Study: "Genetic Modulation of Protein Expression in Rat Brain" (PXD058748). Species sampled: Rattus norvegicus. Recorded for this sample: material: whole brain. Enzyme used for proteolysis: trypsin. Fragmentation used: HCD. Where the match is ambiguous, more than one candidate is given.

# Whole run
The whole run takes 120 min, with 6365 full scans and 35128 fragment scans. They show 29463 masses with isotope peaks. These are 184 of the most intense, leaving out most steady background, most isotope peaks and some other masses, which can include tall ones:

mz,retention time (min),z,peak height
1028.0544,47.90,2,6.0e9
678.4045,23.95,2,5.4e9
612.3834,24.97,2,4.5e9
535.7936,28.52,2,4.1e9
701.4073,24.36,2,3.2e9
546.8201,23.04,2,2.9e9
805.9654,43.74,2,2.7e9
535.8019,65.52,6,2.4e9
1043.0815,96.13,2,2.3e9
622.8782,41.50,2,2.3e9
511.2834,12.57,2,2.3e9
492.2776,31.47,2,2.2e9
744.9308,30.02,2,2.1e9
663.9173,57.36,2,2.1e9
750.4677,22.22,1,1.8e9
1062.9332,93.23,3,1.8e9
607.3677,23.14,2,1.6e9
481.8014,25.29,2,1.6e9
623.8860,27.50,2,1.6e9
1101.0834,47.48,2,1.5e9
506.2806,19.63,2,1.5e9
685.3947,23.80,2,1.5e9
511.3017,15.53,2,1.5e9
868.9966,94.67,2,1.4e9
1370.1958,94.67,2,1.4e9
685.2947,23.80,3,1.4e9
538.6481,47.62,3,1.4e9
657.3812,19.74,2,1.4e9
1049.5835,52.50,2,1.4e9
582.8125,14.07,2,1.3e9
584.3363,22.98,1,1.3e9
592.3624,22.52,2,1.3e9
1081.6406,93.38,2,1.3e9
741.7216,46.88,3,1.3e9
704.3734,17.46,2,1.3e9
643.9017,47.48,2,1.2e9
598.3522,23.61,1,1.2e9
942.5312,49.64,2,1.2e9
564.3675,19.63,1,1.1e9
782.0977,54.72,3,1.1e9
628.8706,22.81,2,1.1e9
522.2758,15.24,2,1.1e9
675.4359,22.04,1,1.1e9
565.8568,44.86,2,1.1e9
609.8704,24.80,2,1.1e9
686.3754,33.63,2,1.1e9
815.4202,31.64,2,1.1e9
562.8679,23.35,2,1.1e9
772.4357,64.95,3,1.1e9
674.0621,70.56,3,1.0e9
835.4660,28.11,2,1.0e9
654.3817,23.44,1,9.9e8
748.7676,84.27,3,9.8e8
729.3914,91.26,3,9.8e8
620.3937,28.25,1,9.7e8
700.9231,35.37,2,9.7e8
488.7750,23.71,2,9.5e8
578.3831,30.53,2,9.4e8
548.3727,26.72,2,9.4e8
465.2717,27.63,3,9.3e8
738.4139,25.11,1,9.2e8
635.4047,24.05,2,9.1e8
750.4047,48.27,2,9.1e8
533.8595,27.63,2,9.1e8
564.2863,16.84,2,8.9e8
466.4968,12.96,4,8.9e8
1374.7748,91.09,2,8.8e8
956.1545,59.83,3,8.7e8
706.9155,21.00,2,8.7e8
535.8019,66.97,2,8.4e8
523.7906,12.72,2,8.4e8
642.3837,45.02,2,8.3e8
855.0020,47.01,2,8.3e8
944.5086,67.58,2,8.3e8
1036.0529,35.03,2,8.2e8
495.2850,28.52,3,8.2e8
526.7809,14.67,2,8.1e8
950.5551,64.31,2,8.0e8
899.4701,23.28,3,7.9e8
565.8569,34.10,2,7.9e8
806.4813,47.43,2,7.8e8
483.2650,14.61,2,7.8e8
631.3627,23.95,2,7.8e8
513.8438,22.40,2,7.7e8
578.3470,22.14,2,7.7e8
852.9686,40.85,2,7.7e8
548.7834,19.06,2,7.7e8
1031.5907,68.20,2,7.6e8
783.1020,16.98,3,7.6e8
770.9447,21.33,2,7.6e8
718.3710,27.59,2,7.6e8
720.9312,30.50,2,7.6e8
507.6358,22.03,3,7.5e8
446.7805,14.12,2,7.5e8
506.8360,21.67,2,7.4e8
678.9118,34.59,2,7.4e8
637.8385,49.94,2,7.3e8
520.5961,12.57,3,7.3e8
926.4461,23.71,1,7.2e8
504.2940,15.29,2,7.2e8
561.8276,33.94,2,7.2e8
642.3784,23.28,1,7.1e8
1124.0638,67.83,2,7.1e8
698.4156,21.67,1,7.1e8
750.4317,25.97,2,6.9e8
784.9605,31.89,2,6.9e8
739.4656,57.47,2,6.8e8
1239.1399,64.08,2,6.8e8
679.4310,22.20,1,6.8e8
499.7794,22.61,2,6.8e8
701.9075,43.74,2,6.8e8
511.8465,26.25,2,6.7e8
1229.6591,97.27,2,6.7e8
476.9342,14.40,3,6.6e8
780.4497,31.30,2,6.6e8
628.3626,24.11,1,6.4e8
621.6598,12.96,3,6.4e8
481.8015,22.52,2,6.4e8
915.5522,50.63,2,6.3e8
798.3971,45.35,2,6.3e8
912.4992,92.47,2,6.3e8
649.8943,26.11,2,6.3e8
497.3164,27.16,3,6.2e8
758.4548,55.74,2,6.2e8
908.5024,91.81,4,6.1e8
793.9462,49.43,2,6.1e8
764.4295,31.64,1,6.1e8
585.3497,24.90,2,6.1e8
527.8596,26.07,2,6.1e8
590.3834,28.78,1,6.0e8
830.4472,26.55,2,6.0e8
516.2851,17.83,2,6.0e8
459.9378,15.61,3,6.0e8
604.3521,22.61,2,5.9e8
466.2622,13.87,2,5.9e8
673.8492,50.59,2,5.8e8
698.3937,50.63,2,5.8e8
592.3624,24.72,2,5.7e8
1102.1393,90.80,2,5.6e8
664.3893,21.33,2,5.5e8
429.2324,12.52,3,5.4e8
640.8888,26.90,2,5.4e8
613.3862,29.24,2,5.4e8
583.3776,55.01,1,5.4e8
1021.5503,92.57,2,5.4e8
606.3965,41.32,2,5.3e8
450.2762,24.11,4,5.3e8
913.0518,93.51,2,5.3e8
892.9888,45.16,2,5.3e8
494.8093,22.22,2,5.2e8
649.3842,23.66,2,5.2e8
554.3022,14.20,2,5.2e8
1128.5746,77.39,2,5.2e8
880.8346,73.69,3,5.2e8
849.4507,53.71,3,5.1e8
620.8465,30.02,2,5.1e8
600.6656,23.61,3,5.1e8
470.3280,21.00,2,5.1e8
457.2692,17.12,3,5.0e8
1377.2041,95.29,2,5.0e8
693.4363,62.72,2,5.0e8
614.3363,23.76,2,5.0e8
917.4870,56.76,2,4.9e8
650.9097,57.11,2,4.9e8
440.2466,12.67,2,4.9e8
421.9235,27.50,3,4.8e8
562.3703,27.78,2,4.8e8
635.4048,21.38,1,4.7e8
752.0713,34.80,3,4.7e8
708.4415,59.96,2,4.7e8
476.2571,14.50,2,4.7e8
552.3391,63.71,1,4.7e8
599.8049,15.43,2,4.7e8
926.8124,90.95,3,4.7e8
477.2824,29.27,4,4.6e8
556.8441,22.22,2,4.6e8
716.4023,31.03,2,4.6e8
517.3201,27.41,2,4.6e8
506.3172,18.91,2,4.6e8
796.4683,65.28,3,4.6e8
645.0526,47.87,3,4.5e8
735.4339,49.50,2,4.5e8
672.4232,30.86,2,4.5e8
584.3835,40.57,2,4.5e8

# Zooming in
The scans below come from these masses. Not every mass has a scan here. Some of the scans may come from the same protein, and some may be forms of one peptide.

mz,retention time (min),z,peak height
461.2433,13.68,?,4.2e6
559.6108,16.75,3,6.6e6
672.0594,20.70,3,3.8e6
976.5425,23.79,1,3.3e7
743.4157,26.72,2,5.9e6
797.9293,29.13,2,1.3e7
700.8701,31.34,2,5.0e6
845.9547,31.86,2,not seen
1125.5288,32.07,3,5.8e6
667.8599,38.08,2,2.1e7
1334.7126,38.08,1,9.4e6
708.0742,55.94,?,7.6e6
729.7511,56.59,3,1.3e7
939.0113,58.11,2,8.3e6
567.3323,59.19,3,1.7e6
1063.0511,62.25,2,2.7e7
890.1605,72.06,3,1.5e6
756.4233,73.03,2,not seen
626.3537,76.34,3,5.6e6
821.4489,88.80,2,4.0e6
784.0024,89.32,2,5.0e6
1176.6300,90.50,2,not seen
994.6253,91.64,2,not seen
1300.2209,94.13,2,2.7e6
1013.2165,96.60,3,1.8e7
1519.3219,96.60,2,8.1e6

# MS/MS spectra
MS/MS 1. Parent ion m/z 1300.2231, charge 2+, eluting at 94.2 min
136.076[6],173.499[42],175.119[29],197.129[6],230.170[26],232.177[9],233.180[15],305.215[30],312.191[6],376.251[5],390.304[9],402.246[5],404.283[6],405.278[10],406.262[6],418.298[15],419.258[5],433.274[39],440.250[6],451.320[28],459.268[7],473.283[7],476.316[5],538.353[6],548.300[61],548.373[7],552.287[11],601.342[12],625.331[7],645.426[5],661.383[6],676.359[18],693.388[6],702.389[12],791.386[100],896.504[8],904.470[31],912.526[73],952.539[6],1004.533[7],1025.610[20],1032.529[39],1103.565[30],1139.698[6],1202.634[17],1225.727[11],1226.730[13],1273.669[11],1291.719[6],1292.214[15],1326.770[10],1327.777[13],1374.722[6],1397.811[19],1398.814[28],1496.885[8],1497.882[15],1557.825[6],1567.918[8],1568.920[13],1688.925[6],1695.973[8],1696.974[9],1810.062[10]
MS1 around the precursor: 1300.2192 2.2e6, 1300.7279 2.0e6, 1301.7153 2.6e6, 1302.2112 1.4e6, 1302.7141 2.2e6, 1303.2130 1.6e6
Best candidate: [TMTpro]-QDQDIQAVATSLLPLTQANLR
ID confidence: almost certain
Fragment assignments: 175.119 [y1]; 305.215 [intact tag]; 312.191 [internal PLT]; 402.246 [y3]; 405.278 [a1]; 433.274 [b1]; 440.250 [internal PLTQ]; 473.283 [y4]; 548.300 [b2]; 601.342 [y5]; 625.331 [internal PLTQAN]; 676.359 [b3]; 702.389 [y6]; 791.386 [b4]; 904.470 [b5]; 912.526 [y8]; 1004.533 [a6]; 1025.610 [y9]; 1032.529 [b6]; 1103.565 [b7]; 1202.634 [b8]; 1225.727 [y11]; 1226.730 [y11 13C]; 1273.669 [b9]; 1291.719 [precursor-NH3++]; 1292.214 [precursor-NH3++ 13C]; 1326.770 [y12]; 1327.777 [y12 13C]; 1374.722 [b10]; 1397.811 [y13]; 1398.814 [y13 13C]; 1496.885 [y14]; 1567.918 [y15]; 1568.920 [y15 13C]; 1695.973 [y16]; 1696.974 [y16 13C]

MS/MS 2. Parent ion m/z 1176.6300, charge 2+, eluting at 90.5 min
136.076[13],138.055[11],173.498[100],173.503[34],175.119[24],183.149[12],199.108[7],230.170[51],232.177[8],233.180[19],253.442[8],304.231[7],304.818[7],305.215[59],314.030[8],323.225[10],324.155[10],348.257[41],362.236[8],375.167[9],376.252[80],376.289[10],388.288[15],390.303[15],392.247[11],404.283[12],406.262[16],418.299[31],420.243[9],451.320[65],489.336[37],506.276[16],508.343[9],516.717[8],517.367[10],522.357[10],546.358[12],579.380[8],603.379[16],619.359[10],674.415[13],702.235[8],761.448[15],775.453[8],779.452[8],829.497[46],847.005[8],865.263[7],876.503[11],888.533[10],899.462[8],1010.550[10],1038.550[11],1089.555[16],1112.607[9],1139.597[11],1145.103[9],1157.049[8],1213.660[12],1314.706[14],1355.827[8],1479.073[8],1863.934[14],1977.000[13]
Best candidate: [TMTpro]-ALGGASGGYTTGPEPLISLMR
ID confidence: almost certain
Fragment assignments: 136.076 [Y immonium]; 175.119 [y1]; 305.215 [intact tag]; 324.155 [internal PEP]; 348.257 [a1]; 376.252 [b1]; 489.336 [b2]; 506.276 [y4]; 546.358 [b3]; 603.379 [b4]; 619.359 [y5]; 674.415 [b5]; 761.448 [b6]; 829.497 [y7]; 1038.550 [b9]; 1112.607 [y10]; 1139.597 [b10]; 1213.660 [y11]; 1314.706 [y12]; 1863.934 [y19]; 1977.000 [y20]

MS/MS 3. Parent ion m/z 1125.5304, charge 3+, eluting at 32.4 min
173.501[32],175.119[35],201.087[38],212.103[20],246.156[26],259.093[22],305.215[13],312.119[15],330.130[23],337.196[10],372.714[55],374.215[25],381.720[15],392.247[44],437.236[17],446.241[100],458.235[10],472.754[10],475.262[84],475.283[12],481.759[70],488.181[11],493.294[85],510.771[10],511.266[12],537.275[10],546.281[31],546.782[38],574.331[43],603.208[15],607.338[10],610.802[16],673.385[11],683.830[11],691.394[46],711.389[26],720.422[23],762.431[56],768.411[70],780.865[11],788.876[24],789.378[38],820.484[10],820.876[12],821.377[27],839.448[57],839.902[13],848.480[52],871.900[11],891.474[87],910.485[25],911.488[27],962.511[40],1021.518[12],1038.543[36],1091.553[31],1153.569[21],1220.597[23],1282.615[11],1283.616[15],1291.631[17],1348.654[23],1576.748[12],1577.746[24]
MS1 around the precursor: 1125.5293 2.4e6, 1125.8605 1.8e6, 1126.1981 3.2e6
Best candidate: [TMTpro]-STPTAEAEEAGIGDTPNM[Oxidation]EDQAAGHVTQAR
ID confidence: almost certain
Fragment assignments: 175.119 [y1]; 201.087 [internal AE]; 212.103 [internal PN]; 246.156 [y2]; 259.093 [internal EE]; 305.215 [intact tag]; 312.119 [internal EAE-H2O]; 330.130 [internal EAE]; 374.215 [y3]; 392.247 [b1]; 458.235 [y4-NH3]; 475.262 [y4]; 475.283 [b2-H2O]; 488.181 [internal PNM[Oxidation]E]; 493.294 [b2]; 510.771 [y10-H2O++]; 511.266 [y10-NH3++]; 574.331 [y5]; 603.208 [internal PNM[Oxidation]ED]; 673.385 [b4-H2O]; 691.394 [b4]; 711.389 [y6]; 762.431 [b5]; 768.411 [y7]; 788.876 [y15-CH4SO++]; 789.378 [y15-CH4SO++ 13C]; 820.876 [y15++]; 839.448 [y8]; 891.474 [b6]; 910.485 [y9]; 911.488 [y9 13C]; 962.511 [b7]; 1021.518 [y10-NH3]; 1038.543 [y10]; 1091.553 [b8]; 1153.569 [y11]; 1220.597 [b9]; 1282.615 [y12]; 1283.616 [y12 13C]; 1291.631 [b10]; 1348.654 [b11]; 1576.748 [y15-CH4SO]

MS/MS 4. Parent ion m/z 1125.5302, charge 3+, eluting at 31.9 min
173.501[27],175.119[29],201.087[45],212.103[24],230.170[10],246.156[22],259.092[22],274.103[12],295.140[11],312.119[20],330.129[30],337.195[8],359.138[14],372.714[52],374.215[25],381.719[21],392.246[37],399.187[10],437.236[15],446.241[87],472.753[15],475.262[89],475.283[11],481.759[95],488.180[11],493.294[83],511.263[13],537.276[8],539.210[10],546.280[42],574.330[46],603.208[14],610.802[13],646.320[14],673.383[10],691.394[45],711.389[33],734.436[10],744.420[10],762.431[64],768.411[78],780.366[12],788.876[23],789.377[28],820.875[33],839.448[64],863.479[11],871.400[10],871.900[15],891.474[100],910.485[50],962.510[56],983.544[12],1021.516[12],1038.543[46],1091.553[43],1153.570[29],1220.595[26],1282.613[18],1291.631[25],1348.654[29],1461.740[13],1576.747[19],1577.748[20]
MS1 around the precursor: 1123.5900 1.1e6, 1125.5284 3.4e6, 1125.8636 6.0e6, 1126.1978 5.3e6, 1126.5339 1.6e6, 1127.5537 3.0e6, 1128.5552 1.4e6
Same precursor as scan 3 and at about the same time. Shared peaks include that scan's y6, y7, y8, y9, y10, y11, y12 and y15++.
Best candidate: [TMTpro]-STPTAEAEEAGIGDTPNM[Oxidation]EDQAAGHVTQAR
ID confidence: almost certain
Fragment assignments: 175.119 [y1]; 201.087 [internal AE]; 212.103 [internal PN]; 246.156 [y2]; 259.092 [internal EE]; 274.103 [internal GDT]; 312.119 [internal EAE-H2O]; 330.129 [internal EAE]; 359.138 [internal PNM[Oxidation]]; 374.215 [y3]; 392.246 [b1]; 399.187 [internal PTAE]; 475.262 [y4]; 475.283 [b2-H2O]; 488.180 [internal PNM[Oxidation]E]; 493.294 [b2]; 511.263 [y10-NH3++]; 574.330 [y5]; 603.208 [internal PNM[Oxidation]ED]; 673.383 [b4-H2O]; 691.394 [b4]; 711.389 [y6]; 734.436 [a5]; 744.420 [b5-H2O]; 762.431 [b5]; 768.411 [y7]; 788.876 [y15-CH4SO++]; 789.377 [y15-CH4SO++ 13C]; 820.875 [y15++]; 839.448 [y8]; 863.479 [a6]; 871.400 [y16++]; 871.900 [y16++ 13C]; 891.474 [b6]; 910.485 [y9]; 962.510 [b7]; 1021.516 [y10-NH3]; 1038.543 [y10]; 1091.553 [b8]; 1153.570 [y11]; 1220.595 [b9]; 1282.613 [y12]; 1291.631 [b10]; 1348.654 [b11]; 1461.740 [b12]; 1576.747 [y15-CH4SO]; 1577.748 [y15-CH4SO 13C]

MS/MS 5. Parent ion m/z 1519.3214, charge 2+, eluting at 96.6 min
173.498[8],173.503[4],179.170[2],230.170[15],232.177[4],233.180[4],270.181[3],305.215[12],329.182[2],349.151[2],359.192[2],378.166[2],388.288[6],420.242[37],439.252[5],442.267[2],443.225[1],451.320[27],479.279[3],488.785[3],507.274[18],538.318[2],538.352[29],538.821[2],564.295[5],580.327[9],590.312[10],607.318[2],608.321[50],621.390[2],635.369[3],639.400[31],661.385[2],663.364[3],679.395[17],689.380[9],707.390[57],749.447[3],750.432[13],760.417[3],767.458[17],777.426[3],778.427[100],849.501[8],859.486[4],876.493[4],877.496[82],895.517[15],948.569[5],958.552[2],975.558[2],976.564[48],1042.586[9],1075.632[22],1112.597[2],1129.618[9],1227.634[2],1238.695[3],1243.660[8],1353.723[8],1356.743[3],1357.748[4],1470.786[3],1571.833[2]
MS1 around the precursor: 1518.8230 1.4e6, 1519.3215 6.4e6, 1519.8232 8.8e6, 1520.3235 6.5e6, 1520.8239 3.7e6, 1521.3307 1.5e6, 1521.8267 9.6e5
Best candidate: [TMTpro]-DSTVAVVVYDITNLNSFQQTSK[TMTpro]
ID confidence: almost certain
Fragment assignments: 270.181 [internal VAV]; 305.215 [intact tag]; 329.182 [internal ITN]; 349.151 [internal NSF]; 359.192 [internal STVA]; 378.166 [internal VYD]; 420.242 [b1]; 442.267 [internal ITNL]; 443.225 [internal TNLN]; 451.320 [y1]; 479.279 [a2]; 507.274 [b2]; 538.352 [y2]; 580.327 [a3]; 590.312 [b3-H2O]; 608.321 [b3]; 621.390 [y3-H2O]; 639.400 [y3]; 679.395 [a4]; 689.380 [b4-H2O]; 707.390 [b4]; 749.447 [y4-H2O]; 750.432 [y4-NH3]; 760.417 [b5-H2O]; 767.458 [y4]; 778.427 [b5]; 849.501 [a6]; 859.486 [b6-H2O]; 877.496 [b6]; 895.517 [y5]; 948.569 [a7]; 958.552 [b7-H2O]; 976.564 [b7]; 1042.586 [y6]; 1075.632 [b8]; 1112.597 [y7-NH3]; 1129.618 [y7]; 1238.695 [b9]; 1243.660 [y8]; 1353.723 [b10]; 1356.743 [y9]; 1357.748 [y9 13C]; 1470.786 [y10]; 1571.833 [y11]

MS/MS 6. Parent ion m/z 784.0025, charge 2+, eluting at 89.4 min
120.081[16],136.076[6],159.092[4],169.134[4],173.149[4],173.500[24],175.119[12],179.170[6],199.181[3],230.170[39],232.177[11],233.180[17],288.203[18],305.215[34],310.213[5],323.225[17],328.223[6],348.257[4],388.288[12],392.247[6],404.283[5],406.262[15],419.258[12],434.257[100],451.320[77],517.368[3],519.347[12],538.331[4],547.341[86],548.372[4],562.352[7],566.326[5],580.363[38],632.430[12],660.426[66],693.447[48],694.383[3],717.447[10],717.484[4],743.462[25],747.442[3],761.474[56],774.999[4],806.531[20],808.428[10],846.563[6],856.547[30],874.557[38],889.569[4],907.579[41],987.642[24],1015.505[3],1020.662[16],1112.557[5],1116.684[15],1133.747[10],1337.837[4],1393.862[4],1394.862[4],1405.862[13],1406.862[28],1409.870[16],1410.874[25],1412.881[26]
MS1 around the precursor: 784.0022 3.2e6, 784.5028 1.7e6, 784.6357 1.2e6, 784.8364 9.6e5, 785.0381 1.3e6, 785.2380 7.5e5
Best candidate: [TMTpro]-ELITILEK[TMTpro]
ID confidence: almost certain
Fragment assignments: 305.215 [intact tag]; 310.213 [internal LIT-H2O]; 328.223 [internal LIT]; 406.262 [a1]; 434.257 [b1]; 451.320 [y1]; 519.347 [a2]; 547.341 [b2]; 562.352 [y2-H2O]; 580.363 [y2]; 632.430 [a3]; 660.426 [b3]; 693.447 [y3]; 743.462 [b4-H2O]; 761.474 [b4]; 774.999 [precursor-H2O++]; 806.531 [y4]; 846.563 [a5]; 856.547 [b5-H2O]; 874.557 [b5]; 889.569 [y5-H2O]; 907.579 [y5]; 987.642 [b6]; 1020.662 [y6]; 1116.684 [b7]; 1133.747 [y7]

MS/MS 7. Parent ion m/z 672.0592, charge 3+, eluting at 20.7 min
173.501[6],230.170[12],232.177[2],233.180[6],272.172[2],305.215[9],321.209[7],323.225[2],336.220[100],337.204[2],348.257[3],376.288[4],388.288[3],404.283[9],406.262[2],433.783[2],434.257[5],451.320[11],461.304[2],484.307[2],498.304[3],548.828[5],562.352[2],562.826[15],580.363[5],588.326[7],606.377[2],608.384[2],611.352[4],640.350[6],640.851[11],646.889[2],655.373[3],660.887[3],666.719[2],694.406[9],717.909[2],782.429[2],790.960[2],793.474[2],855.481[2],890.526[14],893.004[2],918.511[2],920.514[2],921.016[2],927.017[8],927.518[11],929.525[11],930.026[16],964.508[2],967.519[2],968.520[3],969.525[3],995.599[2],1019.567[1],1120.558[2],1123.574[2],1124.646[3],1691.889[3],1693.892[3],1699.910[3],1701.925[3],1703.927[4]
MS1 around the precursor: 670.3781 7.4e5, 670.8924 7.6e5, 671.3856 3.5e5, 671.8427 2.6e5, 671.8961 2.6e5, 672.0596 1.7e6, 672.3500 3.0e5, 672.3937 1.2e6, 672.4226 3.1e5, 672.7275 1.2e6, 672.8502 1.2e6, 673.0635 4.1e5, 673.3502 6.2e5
Best candidate: [TMTpro]-EK[TMTpro]EEPVNEK[TMTpro]
ID confidence: almost certain
Fragment assignments: 305.215 [intact tag]; 406.262 [a1]; 433.783 [b2++]; 434.257 [b1]; 451.320 [y1]; 498.304 [b3++]; 562.352 [y2-H2O]; 562.826 [b4++]; 580.363 [y2]; 611.352 [b5++]; 660.887 [b6++]; 694.406 [y3]; 717.909 [b7++]; 782.429 [b8++]; 790.960 [y8++]; 793.474 [y4]; 890.526 [y5]; 995.599 [b3]; 1019.567 [y6]; 1124.646 [b4]

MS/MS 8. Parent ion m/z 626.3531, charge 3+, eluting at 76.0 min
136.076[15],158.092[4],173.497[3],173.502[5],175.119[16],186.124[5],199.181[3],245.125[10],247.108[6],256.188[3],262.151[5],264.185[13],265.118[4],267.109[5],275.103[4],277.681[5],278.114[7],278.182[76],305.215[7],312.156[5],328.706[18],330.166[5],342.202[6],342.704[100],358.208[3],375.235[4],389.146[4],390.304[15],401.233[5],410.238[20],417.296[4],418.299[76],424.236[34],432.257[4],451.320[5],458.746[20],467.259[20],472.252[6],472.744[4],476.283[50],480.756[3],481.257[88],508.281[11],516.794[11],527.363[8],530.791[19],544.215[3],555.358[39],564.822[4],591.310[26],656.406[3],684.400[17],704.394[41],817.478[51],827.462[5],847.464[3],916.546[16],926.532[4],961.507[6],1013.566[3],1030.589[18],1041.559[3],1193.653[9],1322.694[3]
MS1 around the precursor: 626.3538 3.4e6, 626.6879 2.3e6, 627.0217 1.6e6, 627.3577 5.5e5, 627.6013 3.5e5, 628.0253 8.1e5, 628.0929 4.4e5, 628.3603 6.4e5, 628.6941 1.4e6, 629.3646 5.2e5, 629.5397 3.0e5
Best candidate: [TMTpro]-IHEYNVLLDTLSR
ID confidence: almost certain
Fragment assignments: 136.076 [Y immonium]; 158.092 [y1-NH3]; 175.119 [y1]; 245.125 [y2-NH3]; 262.151 [y2]; 267.109 [internal HE]; 278.114 [internal YN]; 278.182 [b2++]; 305.215 [intact tag]; 312.156 [internal LDT-H2O]; 330.166 [internal LDT]; 342.202 [internal LLD]; 342.704 [b3++]; 358.208 [y3-NH3]; 375.235 [y3]; 390.304 [a1]; 418.299 [b1]; 424.236 [b4++]; 472.252 [b5-H2O++]; 472.744 [b5-NH3++]; 476.283 [y4]; 481.257 [b5++]; 527.363 [a2]; 530.791 [b6++]; 544.215 [internal HEYN]; 555.358 [b2]; 591.310 [y5]; 656.406 [a3]; 684.400 [b3]; 704.394 [y6]; 817.478 [y7]; 847.464 [b4]; 916.546 [y8]; 961.507 [b5]; 1013.566 [y9-NH3]; 1030.589 [y9]; 1193.653 [y10]; 1322.694 [y11]

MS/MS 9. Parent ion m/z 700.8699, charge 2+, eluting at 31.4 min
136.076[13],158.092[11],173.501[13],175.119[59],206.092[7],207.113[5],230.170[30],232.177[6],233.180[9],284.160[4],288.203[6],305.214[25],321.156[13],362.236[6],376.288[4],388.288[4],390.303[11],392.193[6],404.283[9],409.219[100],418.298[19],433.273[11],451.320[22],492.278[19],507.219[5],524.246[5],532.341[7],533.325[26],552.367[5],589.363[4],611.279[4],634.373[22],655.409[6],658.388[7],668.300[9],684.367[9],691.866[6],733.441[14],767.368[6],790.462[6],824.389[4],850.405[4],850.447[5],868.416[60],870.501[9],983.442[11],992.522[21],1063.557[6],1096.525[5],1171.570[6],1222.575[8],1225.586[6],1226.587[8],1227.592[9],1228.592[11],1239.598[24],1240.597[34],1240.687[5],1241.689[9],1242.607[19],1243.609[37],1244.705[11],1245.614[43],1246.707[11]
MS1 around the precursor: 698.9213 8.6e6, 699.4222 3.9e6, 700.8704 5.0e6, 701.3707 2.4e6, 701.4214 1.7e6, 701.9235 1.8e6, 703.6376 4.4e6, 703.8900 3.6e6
Best candidate: [TMTpro]-LDTVGSDAYR
ID confidence: almost certain
Fragment assignments: 136.076 [Y immonium]; 158.092 [y1-NH3]; 175.119 [y1]; 305.214 [intact tag]; 321.156 [y2-NH3]; 390.303 [a1]; 392.193 [y3-NH3]; 409.219 [y3]; 418.298 [b1]; 507.219 [y4-NH3]; 524.246 [y4]; 533.325 [b2]; 611.279 [y5]; 634.373 [b3]; 668.300 [y6]; 691.866 [precursor-H2O++]; 733.441 [b4]; 767.368 [y7]; 790.462 [b5]; 850.405 [y8-H2O]; 868.416 [y8]; 983.442 [y9]; 992.522 [b7]; 1063.557 [b8]

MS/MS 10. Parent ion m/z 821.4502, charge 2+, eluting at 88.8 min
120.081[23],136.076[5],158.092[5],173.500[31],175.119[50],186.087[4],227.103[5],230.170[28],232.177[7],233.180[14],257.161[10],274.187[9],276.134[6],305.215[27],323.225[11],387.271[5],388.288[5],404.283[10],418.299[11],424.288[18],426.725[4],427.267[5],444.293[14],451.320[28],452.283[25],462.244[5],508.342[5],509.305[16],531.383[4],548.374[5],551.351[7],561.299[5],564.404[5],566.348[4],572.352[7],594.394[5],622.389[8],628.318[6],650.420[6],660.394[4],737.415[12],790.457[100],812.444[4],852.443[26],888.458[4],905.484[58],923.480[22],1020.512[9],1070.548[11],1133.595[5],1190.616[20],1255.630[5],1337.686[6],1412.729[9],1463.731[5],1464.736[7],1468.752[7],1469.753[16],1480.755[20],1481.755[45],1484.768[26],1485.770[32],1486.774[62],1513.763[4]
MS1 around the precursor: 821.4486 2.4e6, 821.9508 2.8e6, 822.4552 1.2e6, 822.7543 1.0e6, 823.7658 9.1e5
Best candidate: [TMTpro]-FGIDDAFQGLVR
ID confidence: almost certain
Fragment assignments: 120.081 [F immonium]; 158.092 [y1-NH3]; 175.119 [y1]; 186.087 [internal QG]; 257.161 [y2-NH3]; 274.187 [y2]; 276.134 [internal FQ]; 305.215 [intact tag]; 387.271 [y3]; 424.288 [a1]; 427.267 [y4-NH3]; 444.293 [y4]; 452.283 [b1]; 509.305 [b2]; 572.352 [y5]; 594.394 [a3]; 622.389 [b3]; 737.415 [b4]; 790.457 [y7]; 812.444 [precursor-H2O++]; 852.443 [b5]; 888.458 [y8-NH3]; 905.484 [y8]; 923.480 [b6]; 1020.512 [y9]; 1070.548 [b7]; 1133.595 [y10]; 1190.616 [y11]; 1255.630 [b9]

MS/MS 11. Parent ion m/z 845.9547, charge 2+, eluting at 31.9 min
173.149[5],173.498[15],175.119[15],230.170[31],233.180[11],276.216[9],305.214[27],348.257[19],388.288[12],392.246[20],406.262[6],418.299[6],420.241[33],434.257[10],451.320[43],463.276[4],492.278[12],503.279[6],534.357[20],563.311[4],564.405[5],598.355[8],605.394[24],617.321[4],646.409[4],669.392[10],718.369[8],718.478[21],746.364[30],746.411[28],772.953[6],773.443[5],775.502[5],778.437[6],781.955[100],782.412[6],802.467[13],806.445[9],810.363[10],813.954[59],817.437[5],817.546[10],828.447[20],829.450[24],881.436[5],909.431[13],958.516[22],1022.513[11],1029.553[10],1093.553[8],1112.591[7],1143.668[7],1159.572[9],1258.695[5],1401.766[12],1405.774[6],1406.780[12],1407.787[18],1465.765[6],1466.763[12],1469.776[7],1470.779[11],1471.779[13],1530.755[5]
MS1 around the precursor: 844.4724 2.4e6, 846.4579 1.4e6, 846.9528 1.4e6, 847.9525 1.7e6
Best candidate: [TMTpro]-DM[Oxidation]NEVLAM[Oxidation]K[TMTpro]
ID confidence: almost certain
Fragment assignments: 305.214 [intact tag]; 392.246 [a1]; 420.241 [b1]; 451.320 [y1]; 503.279 [b2-CH4SO]; 534.357 [y2-CH4SO]; 598.355 [y2]; 605.394 [y3-CH4SO]; 617.321 [b3-CH4SO]; 669.392 [y3]; 718.478 [y4-CH4SO]; 746.364 [b4-CH4SO]; 810.363 [b4]; 813.954 [precursor-CH4SO++]; 817.546 [y5-CH4SO]; 881.436 [a5]; 909.431 [b5]; 958.516 [b6-CH4SO]; 1022.513 [b6]; 1029.553 [b7-CH4SO]; 1093.553 [b7]

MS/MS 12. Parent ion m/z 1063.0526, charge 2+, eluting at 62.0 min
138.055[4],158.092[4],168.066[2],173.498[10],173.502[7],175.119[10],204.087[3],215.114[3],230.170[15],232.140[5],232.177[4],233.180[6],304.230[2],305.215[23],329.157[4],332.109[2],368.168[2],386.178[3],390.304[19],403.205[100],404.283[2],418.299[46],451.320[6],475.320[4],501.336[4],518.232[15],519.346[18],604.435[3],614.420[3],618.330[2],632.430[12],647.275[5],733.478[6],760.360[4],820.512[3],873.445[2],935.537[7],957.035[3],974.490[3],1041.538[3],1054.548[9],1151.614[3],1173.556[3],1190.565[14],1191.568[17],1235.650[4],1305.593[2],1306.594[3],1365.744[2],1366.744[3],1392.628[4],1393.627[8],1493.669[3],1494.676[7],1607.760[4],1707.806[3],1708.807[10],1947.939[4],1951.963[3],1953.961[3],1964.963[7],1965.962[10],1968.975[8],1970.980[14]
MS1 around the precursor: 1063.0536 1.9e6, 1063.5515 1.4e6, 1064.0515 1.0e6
Best candidate: [TMTpro]-LTLTSDESTLIEDGNGR
ID confidence: almost certain
Fragment assignments: 158.092 [y1-NH3]; 175.119 [y1]; 215.114 [y2-NH3]; 232.140 [y2]; 305.215 [intact tag]; 329.157 [y3-NH3]; 332.109 [internal SDE]; 386.178 [y4-NH3]; 390.304 [a1]; 403.205 [y4]; 418.299 [b1]; 501.336 [b2-H2O]; 518.232 [y5]; 519.346 [b2]; 604.435 [a3]; 614.420 [b3-H2O]; 632.430 [b3]; 647.275 [y6]; 733.478 [b4]; 760.360 [y7]; 820.512 [b5]; 873.445 [y8]; 935.537 [b6]; 974.490 [y9]; 1054.548 [precursor-NH3++]; 1151.614 [b8]; 1190.565 [y11]; 1191.568 [y11 13C]; 1305.593 [y12]; 1306.594 [y12 13C]; 1365.744 [b10]; 1366.744 [b10 13C]; 1392.628 [y13]; 1493.669 [y14]; 1707.806 [y16]

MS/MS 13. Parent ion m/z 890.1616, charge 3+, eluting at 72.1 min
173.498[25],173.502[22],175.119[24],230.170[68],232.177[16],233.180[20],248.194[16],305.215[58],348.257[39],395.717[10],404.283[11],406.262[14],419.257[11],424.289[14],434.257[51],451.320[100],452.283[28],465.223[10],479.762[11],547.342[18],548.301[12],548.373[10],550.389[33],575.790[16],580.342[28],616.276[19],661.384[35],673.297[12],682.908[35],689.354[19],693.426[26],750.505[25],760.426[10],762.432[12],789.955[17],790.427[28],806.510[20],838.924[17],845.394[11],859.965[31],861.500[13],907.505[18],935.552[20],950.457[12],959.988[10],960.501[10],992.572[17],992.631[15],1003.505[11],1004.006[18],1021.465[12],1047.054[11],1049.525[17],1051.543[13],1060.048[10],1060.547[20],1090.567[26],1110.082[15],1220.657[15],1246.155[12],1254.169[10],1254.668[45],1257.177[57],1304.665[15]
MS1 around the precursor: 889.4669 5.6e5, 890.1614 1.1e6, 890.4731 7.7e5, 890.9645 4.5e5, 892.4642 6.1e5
Best candidate: [TMTpro]-ELNTVNDVDRTDLESLVK[TMTpro]
ID confidence: almost certain
Fragment assignments: 305.215 [intact tag]; 406.262 [a1]; 434.257 [b1]; 451.320 [y1]; 547.342 [b2]; 550.389 [y2]; 661.384 [b3]; 682.908 [y9++]; 750.505 [y4]; 762.432 [b4]; 789.955 [y11++]; 838.924 [b12++]; 861.500 [b5]; 959.988 [b14++]; 992.631 [y6]; 1003.505 [b15++]; 1004.006 [b15++ 13C]; 1060.048 [b16++]; 1060.547 [b16++ 13C]; 1090.567 [b7]; 1304.665 [b9]

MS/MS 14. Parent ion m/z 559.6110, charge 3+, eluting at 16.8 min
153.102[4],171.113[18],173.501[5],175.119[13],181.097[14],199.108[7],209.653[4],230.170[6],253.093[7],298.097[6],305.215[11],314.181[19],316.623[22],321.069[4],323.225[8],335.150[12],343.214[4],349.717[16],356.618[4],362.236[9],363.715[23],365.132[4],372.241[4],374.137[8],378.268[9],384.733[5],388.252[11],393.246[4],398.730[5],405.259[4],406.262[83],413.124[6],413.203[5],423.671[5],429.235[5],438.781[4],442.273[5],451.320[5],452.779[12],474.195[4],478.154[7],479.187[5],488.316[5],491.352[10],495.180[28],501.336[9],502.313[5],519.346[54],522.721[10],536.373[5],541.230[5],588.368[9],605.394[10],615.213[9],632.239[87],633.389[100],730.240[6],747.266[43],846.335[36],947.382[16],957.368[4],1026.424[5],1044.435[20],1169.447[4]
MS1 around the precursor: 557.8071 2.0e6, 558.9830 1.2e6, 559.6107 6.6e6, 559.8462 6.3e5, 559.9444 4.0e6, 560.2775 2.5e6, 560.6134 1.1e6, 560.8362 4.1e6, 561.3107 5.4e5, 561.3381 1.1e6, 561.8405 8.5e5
Best candidate: [TMTpro]-TINPTVDHC[Carbamidomethyl]C[Carbamidomethyl]R
ID confidence: almost certain
Fragment assignments: 171.113 [internal PT-CO]; 175.119 [y1]; 181.097 [internal PT-H2O]; 199.108 [internal PT]; 253.093 [internal DH]; 298.097 [internal HC[Carbamidomethyl]]; 305.215 [intact tag]; 316.623 [y4++]; 321.069 [internal C[Carbamidomethyl]C[Carbamidomethyl]]; 335.150 [y2]; 365.132 [y5-H2O++]; 374.137 [y5++]; 378.268 [a1]; 406.262 [b1]; 413.124 [internal DHC[Carbamidomethyl]]; 413.203 [internal PTVD]; 423.671 [y6++]; 474.195 [y7++]; 478.154 [y3-NH3]; 491.352 [a2]; 495.180 [y3]; 501.336 [b2-H2O]; 519.346 [b2]; 522.721 [y8++]; 605.394 [a3]; 615.213 [y4-NH3]; 632.239 [y4]; 633.389 [b3]; 730.240 [y5-NH3]; 747.266 [y5]; 846.335 [y6]; 947.382 [y7]; 1026.424 [y8-H2O]; 1044.435 [y8]

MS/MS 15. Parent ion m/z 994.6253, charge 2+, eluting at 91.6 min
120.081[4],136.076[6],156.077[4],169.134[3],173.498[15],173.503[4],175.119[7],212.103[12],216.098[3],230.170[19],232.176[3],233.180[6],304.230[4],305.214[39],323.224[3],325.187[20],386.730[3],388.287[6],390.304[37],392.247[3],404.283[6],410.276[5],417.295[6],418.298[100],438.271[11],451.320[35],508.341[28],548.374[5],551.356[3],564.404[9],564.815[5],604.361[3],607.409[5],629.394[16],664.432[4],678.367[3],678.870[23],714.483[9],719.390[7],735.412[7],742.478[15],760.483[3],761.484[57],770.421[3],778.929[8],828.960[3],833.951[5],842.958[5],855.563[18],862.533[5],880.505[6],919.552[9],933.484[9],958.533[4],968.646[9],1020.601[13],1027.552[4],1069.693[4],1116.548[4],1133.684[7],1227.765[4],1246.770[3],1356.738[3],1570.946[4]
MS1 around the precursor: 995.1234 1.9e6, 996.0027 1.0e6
Best candidate: [TMTpro]-LPNILLTGTPGVGK[TMTpro]
ID confidence: almost certain
Fragment assignments: 212.103 [internal PN]; 305.214 [intact tag]; 325.187 [internal PNI]; 390.304 [a1]; 418.298 [b1]; 438.271 [internal PNIL]; 451.320 [y1]; 508.341 [y2]; 551.356 [internal PNILL]; 607.409 [y3]; 629.394 [b3]; 664.432 [y4]; 714.483 [a4]; 742.478 [b4]; 761.484 [y5]; 855.563 [b5]; 862.533 [y6]; 919.552 [y7]; 968.646 [b6]; 1020.601 [y8]; 1069.693 [b7]; 1133.684 [y9]; 1227.765 [b9]; 1246.770 [y10]; 1570.946 [y13]

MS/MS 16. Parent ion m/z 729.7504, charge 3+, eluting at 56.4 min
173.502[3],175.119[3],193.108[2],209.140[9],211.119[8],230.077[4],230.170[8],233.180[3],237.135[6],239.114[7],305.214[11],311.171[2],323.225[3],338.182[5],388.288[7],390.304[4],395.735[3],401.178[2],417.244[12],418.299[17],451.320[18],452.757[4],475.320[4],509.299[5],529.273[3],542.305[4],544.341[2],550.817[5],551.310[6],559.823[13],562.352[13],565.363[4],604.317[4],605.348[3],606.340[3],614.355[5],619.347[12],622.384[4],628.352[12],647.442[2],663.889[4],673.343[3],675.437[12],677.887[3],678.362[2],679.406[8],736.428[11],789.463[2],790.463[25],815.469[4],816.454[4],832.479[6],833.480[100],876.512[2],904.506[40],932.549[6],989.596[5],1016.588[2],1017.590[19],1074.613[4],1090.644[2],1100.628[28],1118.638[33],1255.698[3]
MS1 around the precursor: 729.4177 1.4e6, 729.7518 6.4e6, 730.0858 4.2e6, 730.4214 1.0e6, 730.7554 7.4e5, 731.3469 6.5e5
Best candidate: [TMTpro]-IGSLDNITHVPGGGNK[TMTpro]
ID confidence: almost certain
Fragment assignments: 209.140 [internal HV-CO]; 211.119 [internal TH-CO]; 230.077 [internal DN]; 237.135 [internal HV]; 239.114 [internal TH]; 305.214 [intact tag]; 311.171 [internal VPGG]; 338.182 [internal THV]; 390.304 [a1]; 417.244 [y6++]; 418.299 [b1]; 451.320 [y1]; 475.320 [b2]; 544.341 [b3-H2O]; 562.352 [b3]; 565.363 [y2]; 619.347 [b9-H2O++]; 622.384 [y3]; 628.352 [b9++]; 647.442 [a4]; 675.437 [b4]; 677.887 [b10++]; 679.406 [y4]; 736.428 [y5]; 790.463 [b5]; 816.454 [y6-NH3]; 833.480 [y6]; 876.512 [a6]; 904.506 [b6]; 932.549 [y7]; 989.596 [a7]; 1017.590 [b7]; 1090.644 [a8]; 1100.628 [b8-H2O]; 1118.638 [b8]; 1255.698 [b9]

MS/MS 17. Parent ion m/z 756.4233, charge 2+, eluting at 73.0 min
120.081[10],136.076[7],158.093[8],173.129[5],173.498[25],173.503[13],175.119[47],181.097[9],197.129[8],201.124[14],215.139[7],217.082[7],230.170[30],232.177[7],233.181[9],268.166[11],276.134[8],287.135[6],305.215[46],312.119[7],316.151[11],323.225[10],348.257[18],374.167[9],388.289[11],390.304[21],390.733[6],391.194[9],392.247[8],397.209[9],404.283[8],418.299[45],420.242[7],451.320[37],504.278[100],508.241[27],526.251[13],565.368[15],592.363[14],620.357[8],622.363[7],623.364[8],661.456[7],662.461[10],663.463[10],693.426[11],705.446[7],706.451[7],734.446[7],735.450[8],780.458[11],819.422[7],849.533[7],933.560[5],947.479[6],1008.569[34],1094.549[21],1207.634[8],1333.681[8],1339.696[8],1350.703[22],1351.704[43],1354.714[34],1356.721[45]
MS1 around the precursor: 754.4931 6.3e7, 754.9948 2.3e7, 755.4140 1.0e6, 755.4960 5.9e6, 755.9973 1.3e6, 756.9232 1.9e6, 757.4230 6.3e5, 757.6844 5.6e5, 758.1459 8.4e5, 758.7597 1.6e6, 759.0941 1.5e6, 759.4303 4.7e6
Best candidate: [TMTpro]-LFQSLDISER
ID confidence: almost certain
Fragment assignments: 120.081 [F immonium]; 158.093 [y1-NH3]; 175.119 [y1]; 287.135 [y2-NH3]; 305.215 [intact tag]; 316.151 [internal SLD]; 374.167 [y3-NH3]; 390.304 [a1]; 391.194 [y3]; 418.299 [b1]; 504.278 [y4]; 565.368 [b2]; 693.426 [b3]; 780.458 [b4]; 819.422 [y7]; 947.479 [y8]; 1008.569 [b6]; 1094.549 [y9]

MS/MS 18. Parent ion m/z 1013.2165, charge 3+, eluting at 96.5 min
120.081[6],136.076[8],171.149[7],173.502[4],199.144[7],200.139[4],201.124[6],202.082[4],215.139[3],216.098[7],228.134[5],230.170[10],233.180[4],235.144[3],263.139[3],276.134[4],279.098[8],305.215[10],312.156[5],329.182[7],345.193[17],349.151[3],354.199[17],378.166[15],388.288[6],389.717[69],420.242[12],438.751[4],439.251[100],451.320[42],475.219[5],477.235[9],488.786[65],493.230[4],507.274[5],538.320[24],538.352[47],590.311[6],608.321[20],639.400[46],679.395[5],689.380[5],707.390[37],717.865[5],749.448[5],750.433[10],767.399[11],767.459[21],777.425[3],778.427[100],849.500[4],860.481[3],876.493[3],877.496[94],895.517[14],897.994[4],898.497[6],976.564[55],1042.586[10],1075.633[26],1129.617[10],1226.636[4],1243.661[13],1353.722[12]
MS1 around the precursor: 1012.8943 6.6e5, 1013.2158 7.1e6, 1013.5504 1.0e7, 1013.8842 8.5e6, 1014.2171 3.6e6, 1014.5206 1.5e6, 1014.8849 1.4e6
The same neutral mass as scan 5, in a different charge state and at about the same time. Shared peaks include scan 5's y1, y2, y3, y4, y5, y6, y7 and y8.
Best candidate: [TMTpro]-DSTVAVVVYDITNLNSFQQTSK[TMTpro]
ID confidence: almost certain
Fragment assignments: 120.081 [F immonium]; 136.076 [Y immonium]; 171.149 [internal VV-CO]; 199.144 [internal VV]; 200.139 [internal NL-CO]; 201.124 [internal TV]; 202.082 [internal NS]; 215.139 [internal IT]; 216.098 [internal TN]; 228.134 [internal NL]; 235.144 [internal VY-CO]; 263.139 [internal VY]; 276.134 [internal FQ]; 279.098 [internal YD]; 305.215 [intact tag]; 329.182 [internal ITN]; 349.151 [internal NSF]; 378.166 [internal VYD]; 420.242 [b1]; 451.320 [y1]; 477.235 [internal VVYD]; 493.230 [internal YDIT]; 507.274 [b2]; 538.352 [y2]; 590.311 [b3-H2O]; 608.321 [b3]; 639.400 [y3]; 679.395 [a4]; 689.380 [b4-H2O]; 707.390 [b4]; 749.448 [y4-H2O]; 750.433 [y4-NH3]; 767.459 [y4]; 778.427 [b5]; 849.500 [a6]; 877.496 [b6]; 895.517 [y5]; 976.564 [b7]; 1042.586 [y6]; 1075.633 [b8]; 1129.617 [y7]; 1226.636 [y8-NH3]; 1243.661 [y8]; 1353.722 [b10]

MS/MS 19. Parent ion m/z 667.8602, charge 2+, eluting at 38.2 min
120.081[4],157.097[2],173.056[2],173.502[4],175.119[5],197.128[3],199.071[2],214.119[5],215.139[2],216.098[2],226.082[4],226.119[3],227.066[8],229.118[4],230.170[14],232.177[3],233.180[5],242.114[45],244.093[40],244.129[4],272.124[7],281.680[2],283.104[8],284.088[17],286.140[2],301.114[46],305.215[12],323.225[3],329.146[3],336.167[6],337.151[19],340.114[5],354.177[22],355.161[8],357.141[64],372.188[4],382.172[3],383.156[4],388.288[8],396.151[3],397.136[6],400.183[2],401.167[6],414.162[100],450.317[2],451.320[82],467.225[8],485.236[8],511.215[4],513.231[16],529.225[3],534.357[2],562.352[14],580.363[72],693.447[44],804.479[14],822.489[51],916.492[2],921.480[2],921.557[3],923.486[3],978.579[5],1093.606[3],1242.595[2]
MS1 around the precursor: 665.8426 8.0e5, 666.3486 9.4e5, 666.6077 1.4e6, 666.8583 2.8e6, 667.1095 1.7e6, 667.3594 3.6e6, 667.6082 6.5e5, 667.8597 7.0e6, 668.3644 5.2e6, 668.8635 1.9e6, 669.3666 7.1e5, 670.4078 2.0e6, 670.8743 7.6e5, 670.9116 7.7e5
Best candidate: [Acetyl]-AQDGVELEK[TMTpro]
ID confidence: almost certain
Fragment assignments: 157.097 [internal GV]; 173.056 [internal DG]; 214.119 [a2]; 216.098 [internal QD-CO]; 229.118 [internal VE]; 242.114 [b2]; 244.093 [internal QD]; 272.124 [internal DGV]; 286.140 [internal GVE]; 301.114 [internal QDG]; 305.215 [intact tag]; 329.146 [a3]; 340.114 [b3-NH3]; 357.141 [b3]; 396.151 [b4-H2O]; 397.136 [b4-NH3]; 400.183 [internal QDGV]; 401.167 [internal DGVE]; 414.162 [b4]; 451.320 [y1]; 485.236 [a5]; 513.231 [b5]; 562.352 [y2-H2O]; 580.363 [y2]; 693.447 [y3]; 804.479 [y4-H2O]; 822.489 [y4]; 921.557 [y5]; 978.579 [y6]; 1093.606 [y7]

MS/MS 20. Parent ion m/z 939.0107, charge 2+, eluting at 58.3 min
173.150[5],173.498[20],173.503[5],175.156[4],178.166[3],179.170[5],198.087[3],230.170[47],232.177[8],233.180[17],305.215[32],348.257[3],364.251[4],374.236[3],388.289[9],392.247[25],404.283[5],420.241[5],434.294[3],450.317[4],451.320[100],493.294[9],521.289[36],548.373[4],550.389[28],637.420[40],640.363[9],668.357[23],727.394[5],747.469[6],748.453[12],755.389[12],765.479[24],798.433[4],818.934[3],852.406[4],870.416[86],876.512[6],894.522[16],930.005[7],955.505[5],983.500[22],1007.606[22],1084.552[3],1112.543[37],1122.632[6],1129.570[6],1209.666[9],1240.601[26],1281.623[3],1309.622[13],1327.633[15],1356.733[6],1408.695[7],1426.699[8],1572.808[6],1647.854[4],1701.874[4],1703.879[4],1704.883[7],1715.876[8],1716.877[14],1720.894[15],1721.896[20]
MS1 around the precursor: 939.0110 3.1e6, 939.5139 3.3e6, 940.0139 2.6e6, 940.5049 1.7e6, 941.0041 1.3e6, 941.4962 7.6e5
Best candidate: [TMTpro]-SEFSDLEQSVK[TMTpro]
ID confidence: almost certain
Fragment assignments: 305.215 [intact tag]; 364.251 [a1]; 392.247 [b1]; 434.294 [y1-NH3]; 451.320 [y1]; 493.294 [a2]; 521.289 [b2]; 550.389 [y2]; 637.420 [y3]; 640.363 [a3]; 668.357 [b3]; 727.394 [a4]; 747.469 [y4-H2O]; 748.453 [y4-NH3]; 755.389 [b4]; 765.479 [y4]; 852.406 [b5-H2O]; 870.416 [b5]; 876.512 [y5-H2O]; 894.522 [y5]; 930.005 [precursor-H2O++]; 955.505 [a6]; 983.500 [b6]; 1007.606 [y6]; 1084.552 [a7]; 1112.543 [b7]; 1122.632 [y7]; 1209.666 [y8]; 1240.601 [b8]; 1309.622 [b9-H2O]; 1327.633 [b9]; 1356.733 [y9]; 1408.695 [b10-H2O]; 1426.699 [b10]

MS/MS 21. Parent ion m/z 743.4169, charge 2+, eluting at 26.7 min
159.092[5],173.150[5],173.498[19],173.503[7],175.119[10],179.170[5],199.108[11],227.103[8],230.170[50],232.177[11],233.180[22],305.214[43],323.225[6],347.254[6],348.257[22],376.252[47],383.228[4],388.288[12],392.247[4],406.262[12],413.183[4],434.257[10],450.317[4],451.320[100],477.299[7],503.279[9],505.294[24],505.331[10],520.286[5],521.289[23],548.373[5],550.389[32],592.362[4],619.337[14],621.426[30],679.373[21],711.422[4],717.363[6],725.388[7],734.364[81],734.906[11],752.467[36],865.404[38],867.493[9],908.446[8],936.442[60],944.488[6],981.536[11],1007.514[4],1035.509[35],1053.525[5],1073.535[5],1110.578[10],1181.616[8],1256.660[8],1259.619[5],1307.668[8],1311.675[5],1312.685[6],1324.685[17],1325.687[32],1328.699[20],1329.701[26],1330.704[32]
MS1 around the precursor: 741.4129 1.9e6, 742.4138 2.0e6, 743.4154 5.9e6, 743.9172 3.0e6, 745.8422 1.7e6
Best candidate: [TMTpro]-AENDMAVK[TMTpro]
ID confidence: almost certain
Fragment assignments: 305.214 [intact tag]; 348.257 [a1]; 376.252 [b1]; 451.320 [y1]; 477.299 [a2]; 505.294 [b2]; 550.389 [y2]; 619.337 [b3]; 621.426 [y3]; 734.364 [b4]; 734.906 [precursor-NH3++]; 752.467 [y4]; 865.404 [b5]; 867.493 [y5]; 908.446 [a6]; 936.442 [b6]; 981.536 [y6]; 1007.514 [a7]; 1035.509 [b7]; 1110.578 [y7]

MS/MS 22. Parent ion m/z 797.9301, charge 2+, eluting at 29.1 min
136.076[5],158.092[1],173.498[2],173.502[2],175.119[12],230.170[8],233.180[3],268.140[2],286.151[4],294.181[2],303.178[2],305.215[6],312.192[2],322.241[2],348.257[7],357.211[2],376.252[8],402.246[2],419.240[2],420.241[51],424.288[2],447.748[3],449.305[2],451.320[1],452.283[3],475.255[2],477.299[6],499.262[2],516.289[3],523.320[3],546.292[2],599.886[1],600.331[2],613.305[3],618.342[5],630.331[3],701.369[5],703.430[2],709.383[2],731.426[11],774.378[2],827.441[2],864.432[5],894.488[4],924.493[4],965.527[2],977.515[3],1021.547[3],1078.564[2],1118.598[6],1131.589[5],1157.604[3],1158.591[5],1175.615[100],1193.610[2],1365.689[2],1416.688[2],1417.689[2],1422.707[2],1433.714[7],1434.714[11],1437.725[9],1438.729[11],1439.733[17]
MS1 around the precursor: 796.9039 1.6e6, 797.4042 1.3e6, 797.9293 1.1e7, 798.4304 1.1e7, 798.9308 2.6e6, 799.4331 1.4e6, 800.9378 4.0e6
Best candidate: [TMTpro]-DPTLYANNVQR
ID confidence: almost certain
Fragment assignments: 136.076 [Y immonium]; 158.092 [y1-NH3]; 175.119 [y1]; 286.151 [y2-NH3]; 294.181 [internal PTL-H2O]; 303.178 [y2]; 305.215 [intact tag]; 312.192 [internal PTL]; 402.246 [y3]; 420.241 [b1]; 475.255 [internal PTLY]; 499.262 [y4-NH3]; 516.289 [y4]; 546.292 [internal PTLYA]; 600.331 [b3-H2O]; 613.305 [y5-NH3]; 618.342 [b3]; 630.331 [y5]; 701.369 [y6]; 703.430 [a4]; 731.426 [b4]; 864.432 [y7]; 894.488 [b5]; 965.527 [b6]; 977.515 [y8]; 1078.564 [y9]; 1157.604 [y10-H2O]; 1158.591 [y10-NH3]; 1175.615 [y10]; 1193.610 [b8]
Looks chimeric with: [TMTpro]-ATPPPPPPPTYR (2+), giving 477.299 [b2]; 827.441 [y7]; 924.493 [y8]; 1021.547 [y9]; 1118.598 [y10]

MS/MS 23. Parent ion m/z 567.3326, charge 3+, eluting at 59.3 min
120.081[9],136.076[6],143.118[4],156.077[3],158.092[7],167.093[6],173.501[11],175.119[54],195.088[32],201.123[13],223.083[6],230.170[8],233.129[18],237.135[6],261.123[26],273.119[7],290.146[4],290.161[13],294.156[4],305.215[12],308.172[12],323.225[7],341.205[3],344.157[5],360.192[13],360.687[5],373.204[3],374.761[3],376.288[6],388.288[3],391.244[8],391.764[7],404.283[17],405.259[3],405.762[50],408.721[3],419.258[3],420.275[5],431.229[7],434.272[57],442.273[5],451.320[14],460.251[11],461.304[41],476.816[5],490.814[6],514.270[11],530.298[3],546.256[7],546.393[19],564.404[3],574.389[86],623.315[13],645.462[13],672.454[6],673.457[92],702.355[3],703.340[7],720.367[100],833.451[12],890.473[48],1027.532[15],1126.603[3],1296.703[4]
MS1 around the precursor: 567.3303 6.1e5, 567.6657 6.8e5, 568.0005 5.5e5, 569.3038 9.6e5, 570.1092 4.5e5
Best candidate: [TMTpro]-VGLVHGLPYVADR
ID confidence: almost certain
Fragment assignments: 136.076 [Y immonium]; 158.092 [y1-NH3]; 167.093 [internal HG-CO]; 175.119 [y1]; 195.088 [internal HG]; 233.129 [internal PY-CO]; 237.135 [internal VH]; 261.123 [internal PY]; 273.119 [y2-NH3]; 290.146 [y2]; 294.156 [internal VHG]; 305.215 [intact tag]; 308.172 [internal HGL]; 344.157 [y3-NH3]; 360.192 [internal PYV]; 360.687 [y6++]; 376.288 [a1]; 404.283 [b1]; 405.762 [b5++]; 408.721 [y7-NH3++]; 431.229 [internal GLPY]; 434.272 [b6++]; 460.251 [y4]; 461.304 [b2]; 490.814 [b7++]; 514.270 [y9++]; 546.256 [internal PYVAD]; 546.393 [a3]; 574.389 [b3]; 623.315 [y5]; 645.462 [a4]; 673.457 [b4]; 702.355 [y6-H2O]; 703.340 [y6-NH3]; 720.367 [y6]; 833.451 [y7]; 890.473 [y8]; 1027.532 [y9]; 1126.603 [y10]; 1296.703 [y12]

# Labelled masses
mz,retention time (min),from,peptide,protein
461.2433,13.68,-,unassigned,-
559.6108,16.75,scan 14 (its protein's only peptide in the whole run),[TMTpro]-TINPTVDHC[Carbamidomethyl]C[Carbamidomethyl]R,Afm (rests on one peptide)
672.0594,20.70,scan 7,[TMTpro]-EK[TMTpro]EEPVNEK[TMTpro],Afg3l2
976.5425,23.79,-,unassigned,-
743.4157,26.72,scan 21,[TMTpro]-AENDMAVK[TMTpro],Camsap2
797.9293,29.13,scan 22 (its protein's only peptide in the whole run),[TMTpro]-DPTLYANNVQR,Lpcat4 (rests on one peptide)
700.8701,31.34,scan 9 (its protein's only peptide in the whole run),[TMTpro]-LDTVGSDAYR,Ptgfrn (rests on one peptide)
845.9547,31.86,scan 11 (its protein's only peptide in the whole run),[TMTpro]-DM[Oxidation]NEVLAM[Oxidation]K[TMTpro],Ankmy2 (rests on one peptide)
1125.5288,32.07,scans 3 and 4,[TMTpro]-STPTAEAEEAGIGDTPNM[Oxidation]EDQAAGHVTQAR,a variant or close relative of Mapt
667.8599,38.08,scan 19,[Acetyl]-AQDGVELEK[TMTpro],Shfl
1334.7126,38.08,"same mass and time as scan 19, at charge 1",[Acetyl]-AQDGVELEK[TMTpro],Shfl
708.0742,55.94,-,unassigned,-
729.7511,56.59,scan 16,[TMTpro]-IGSLDNITHVPGGGNK[TMTpro],Mapt
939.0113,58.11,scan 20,[TMTpro]-SEFSDLEQSVK[TMTpro],Sema4d
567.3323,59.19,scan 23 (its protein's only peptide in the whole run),[TMTpro]-VGLVHGLPYVADR,Ugcg (rests on one peptide)
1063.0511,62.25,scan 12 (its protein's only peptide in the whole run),[TMTpro]-LTLTSDESTLIEDGNGR,Serinc1 (rests on one peptide)
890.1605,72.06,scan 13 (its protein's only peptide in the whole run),[TMTpro]-ELNTVNDVDRTDLESLVK[TMTpro],Prom1 (rests on one peptide)
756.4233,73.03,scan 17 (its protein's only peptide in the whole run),[TMTpro]-LFQSLDISER,Tbck (rests on one peptide)
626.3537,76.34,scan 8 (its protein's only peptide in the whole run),[TMTpro]-IHEYNVLLDTLSR,Lrpap1 (rests on one peptide)
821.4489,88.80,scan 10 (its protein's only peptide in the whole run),[TMTpro]-FGIDDAFQGLVR,Rit2 (rests on one peptide)
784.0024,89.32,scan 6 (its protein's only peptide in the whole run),[TMTpro]-ELITILEK[TMTpro],Kpnb1 (rests on one peptide)
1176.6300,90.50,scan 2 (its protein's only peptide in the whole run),[TMTpro]-ALGGASGGYTTGPEPLISLMR,Gcat (rests on one peptide)
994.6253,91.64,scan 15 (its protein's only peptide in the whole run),[TMTpro]-LPNILLTGTPGVGK[TMTpro],Ak6 (rests on one peptide)
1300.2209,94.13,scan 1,[TMTpro]-QDQDIQAVATSLLPLTQANLR,Shfl
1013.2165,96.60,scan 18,[TMTpro]-DSTVAVVVYDITNLNSFQQTSK[TMTpro],a variant or close relative of Rab6a
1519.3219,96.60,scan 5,[TMTpro]-DSTVAVVVYDITNLNSFQQTSK[TMTpro],a variant or close relative of Rab6a

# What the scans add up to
- Scans 1 and 19: 2 peptides of Shiftless antiviral inhibitor of ribosomal frameshifting protein homolog (Shfl, Q5RJN4). These scans cover residues 2-10 and 73-93 of its 163 residues.
- Scans 3, 4 and 16: 2 peptides of Microtubule-associated protein tau (Mapt, P19332) or of its close relatives.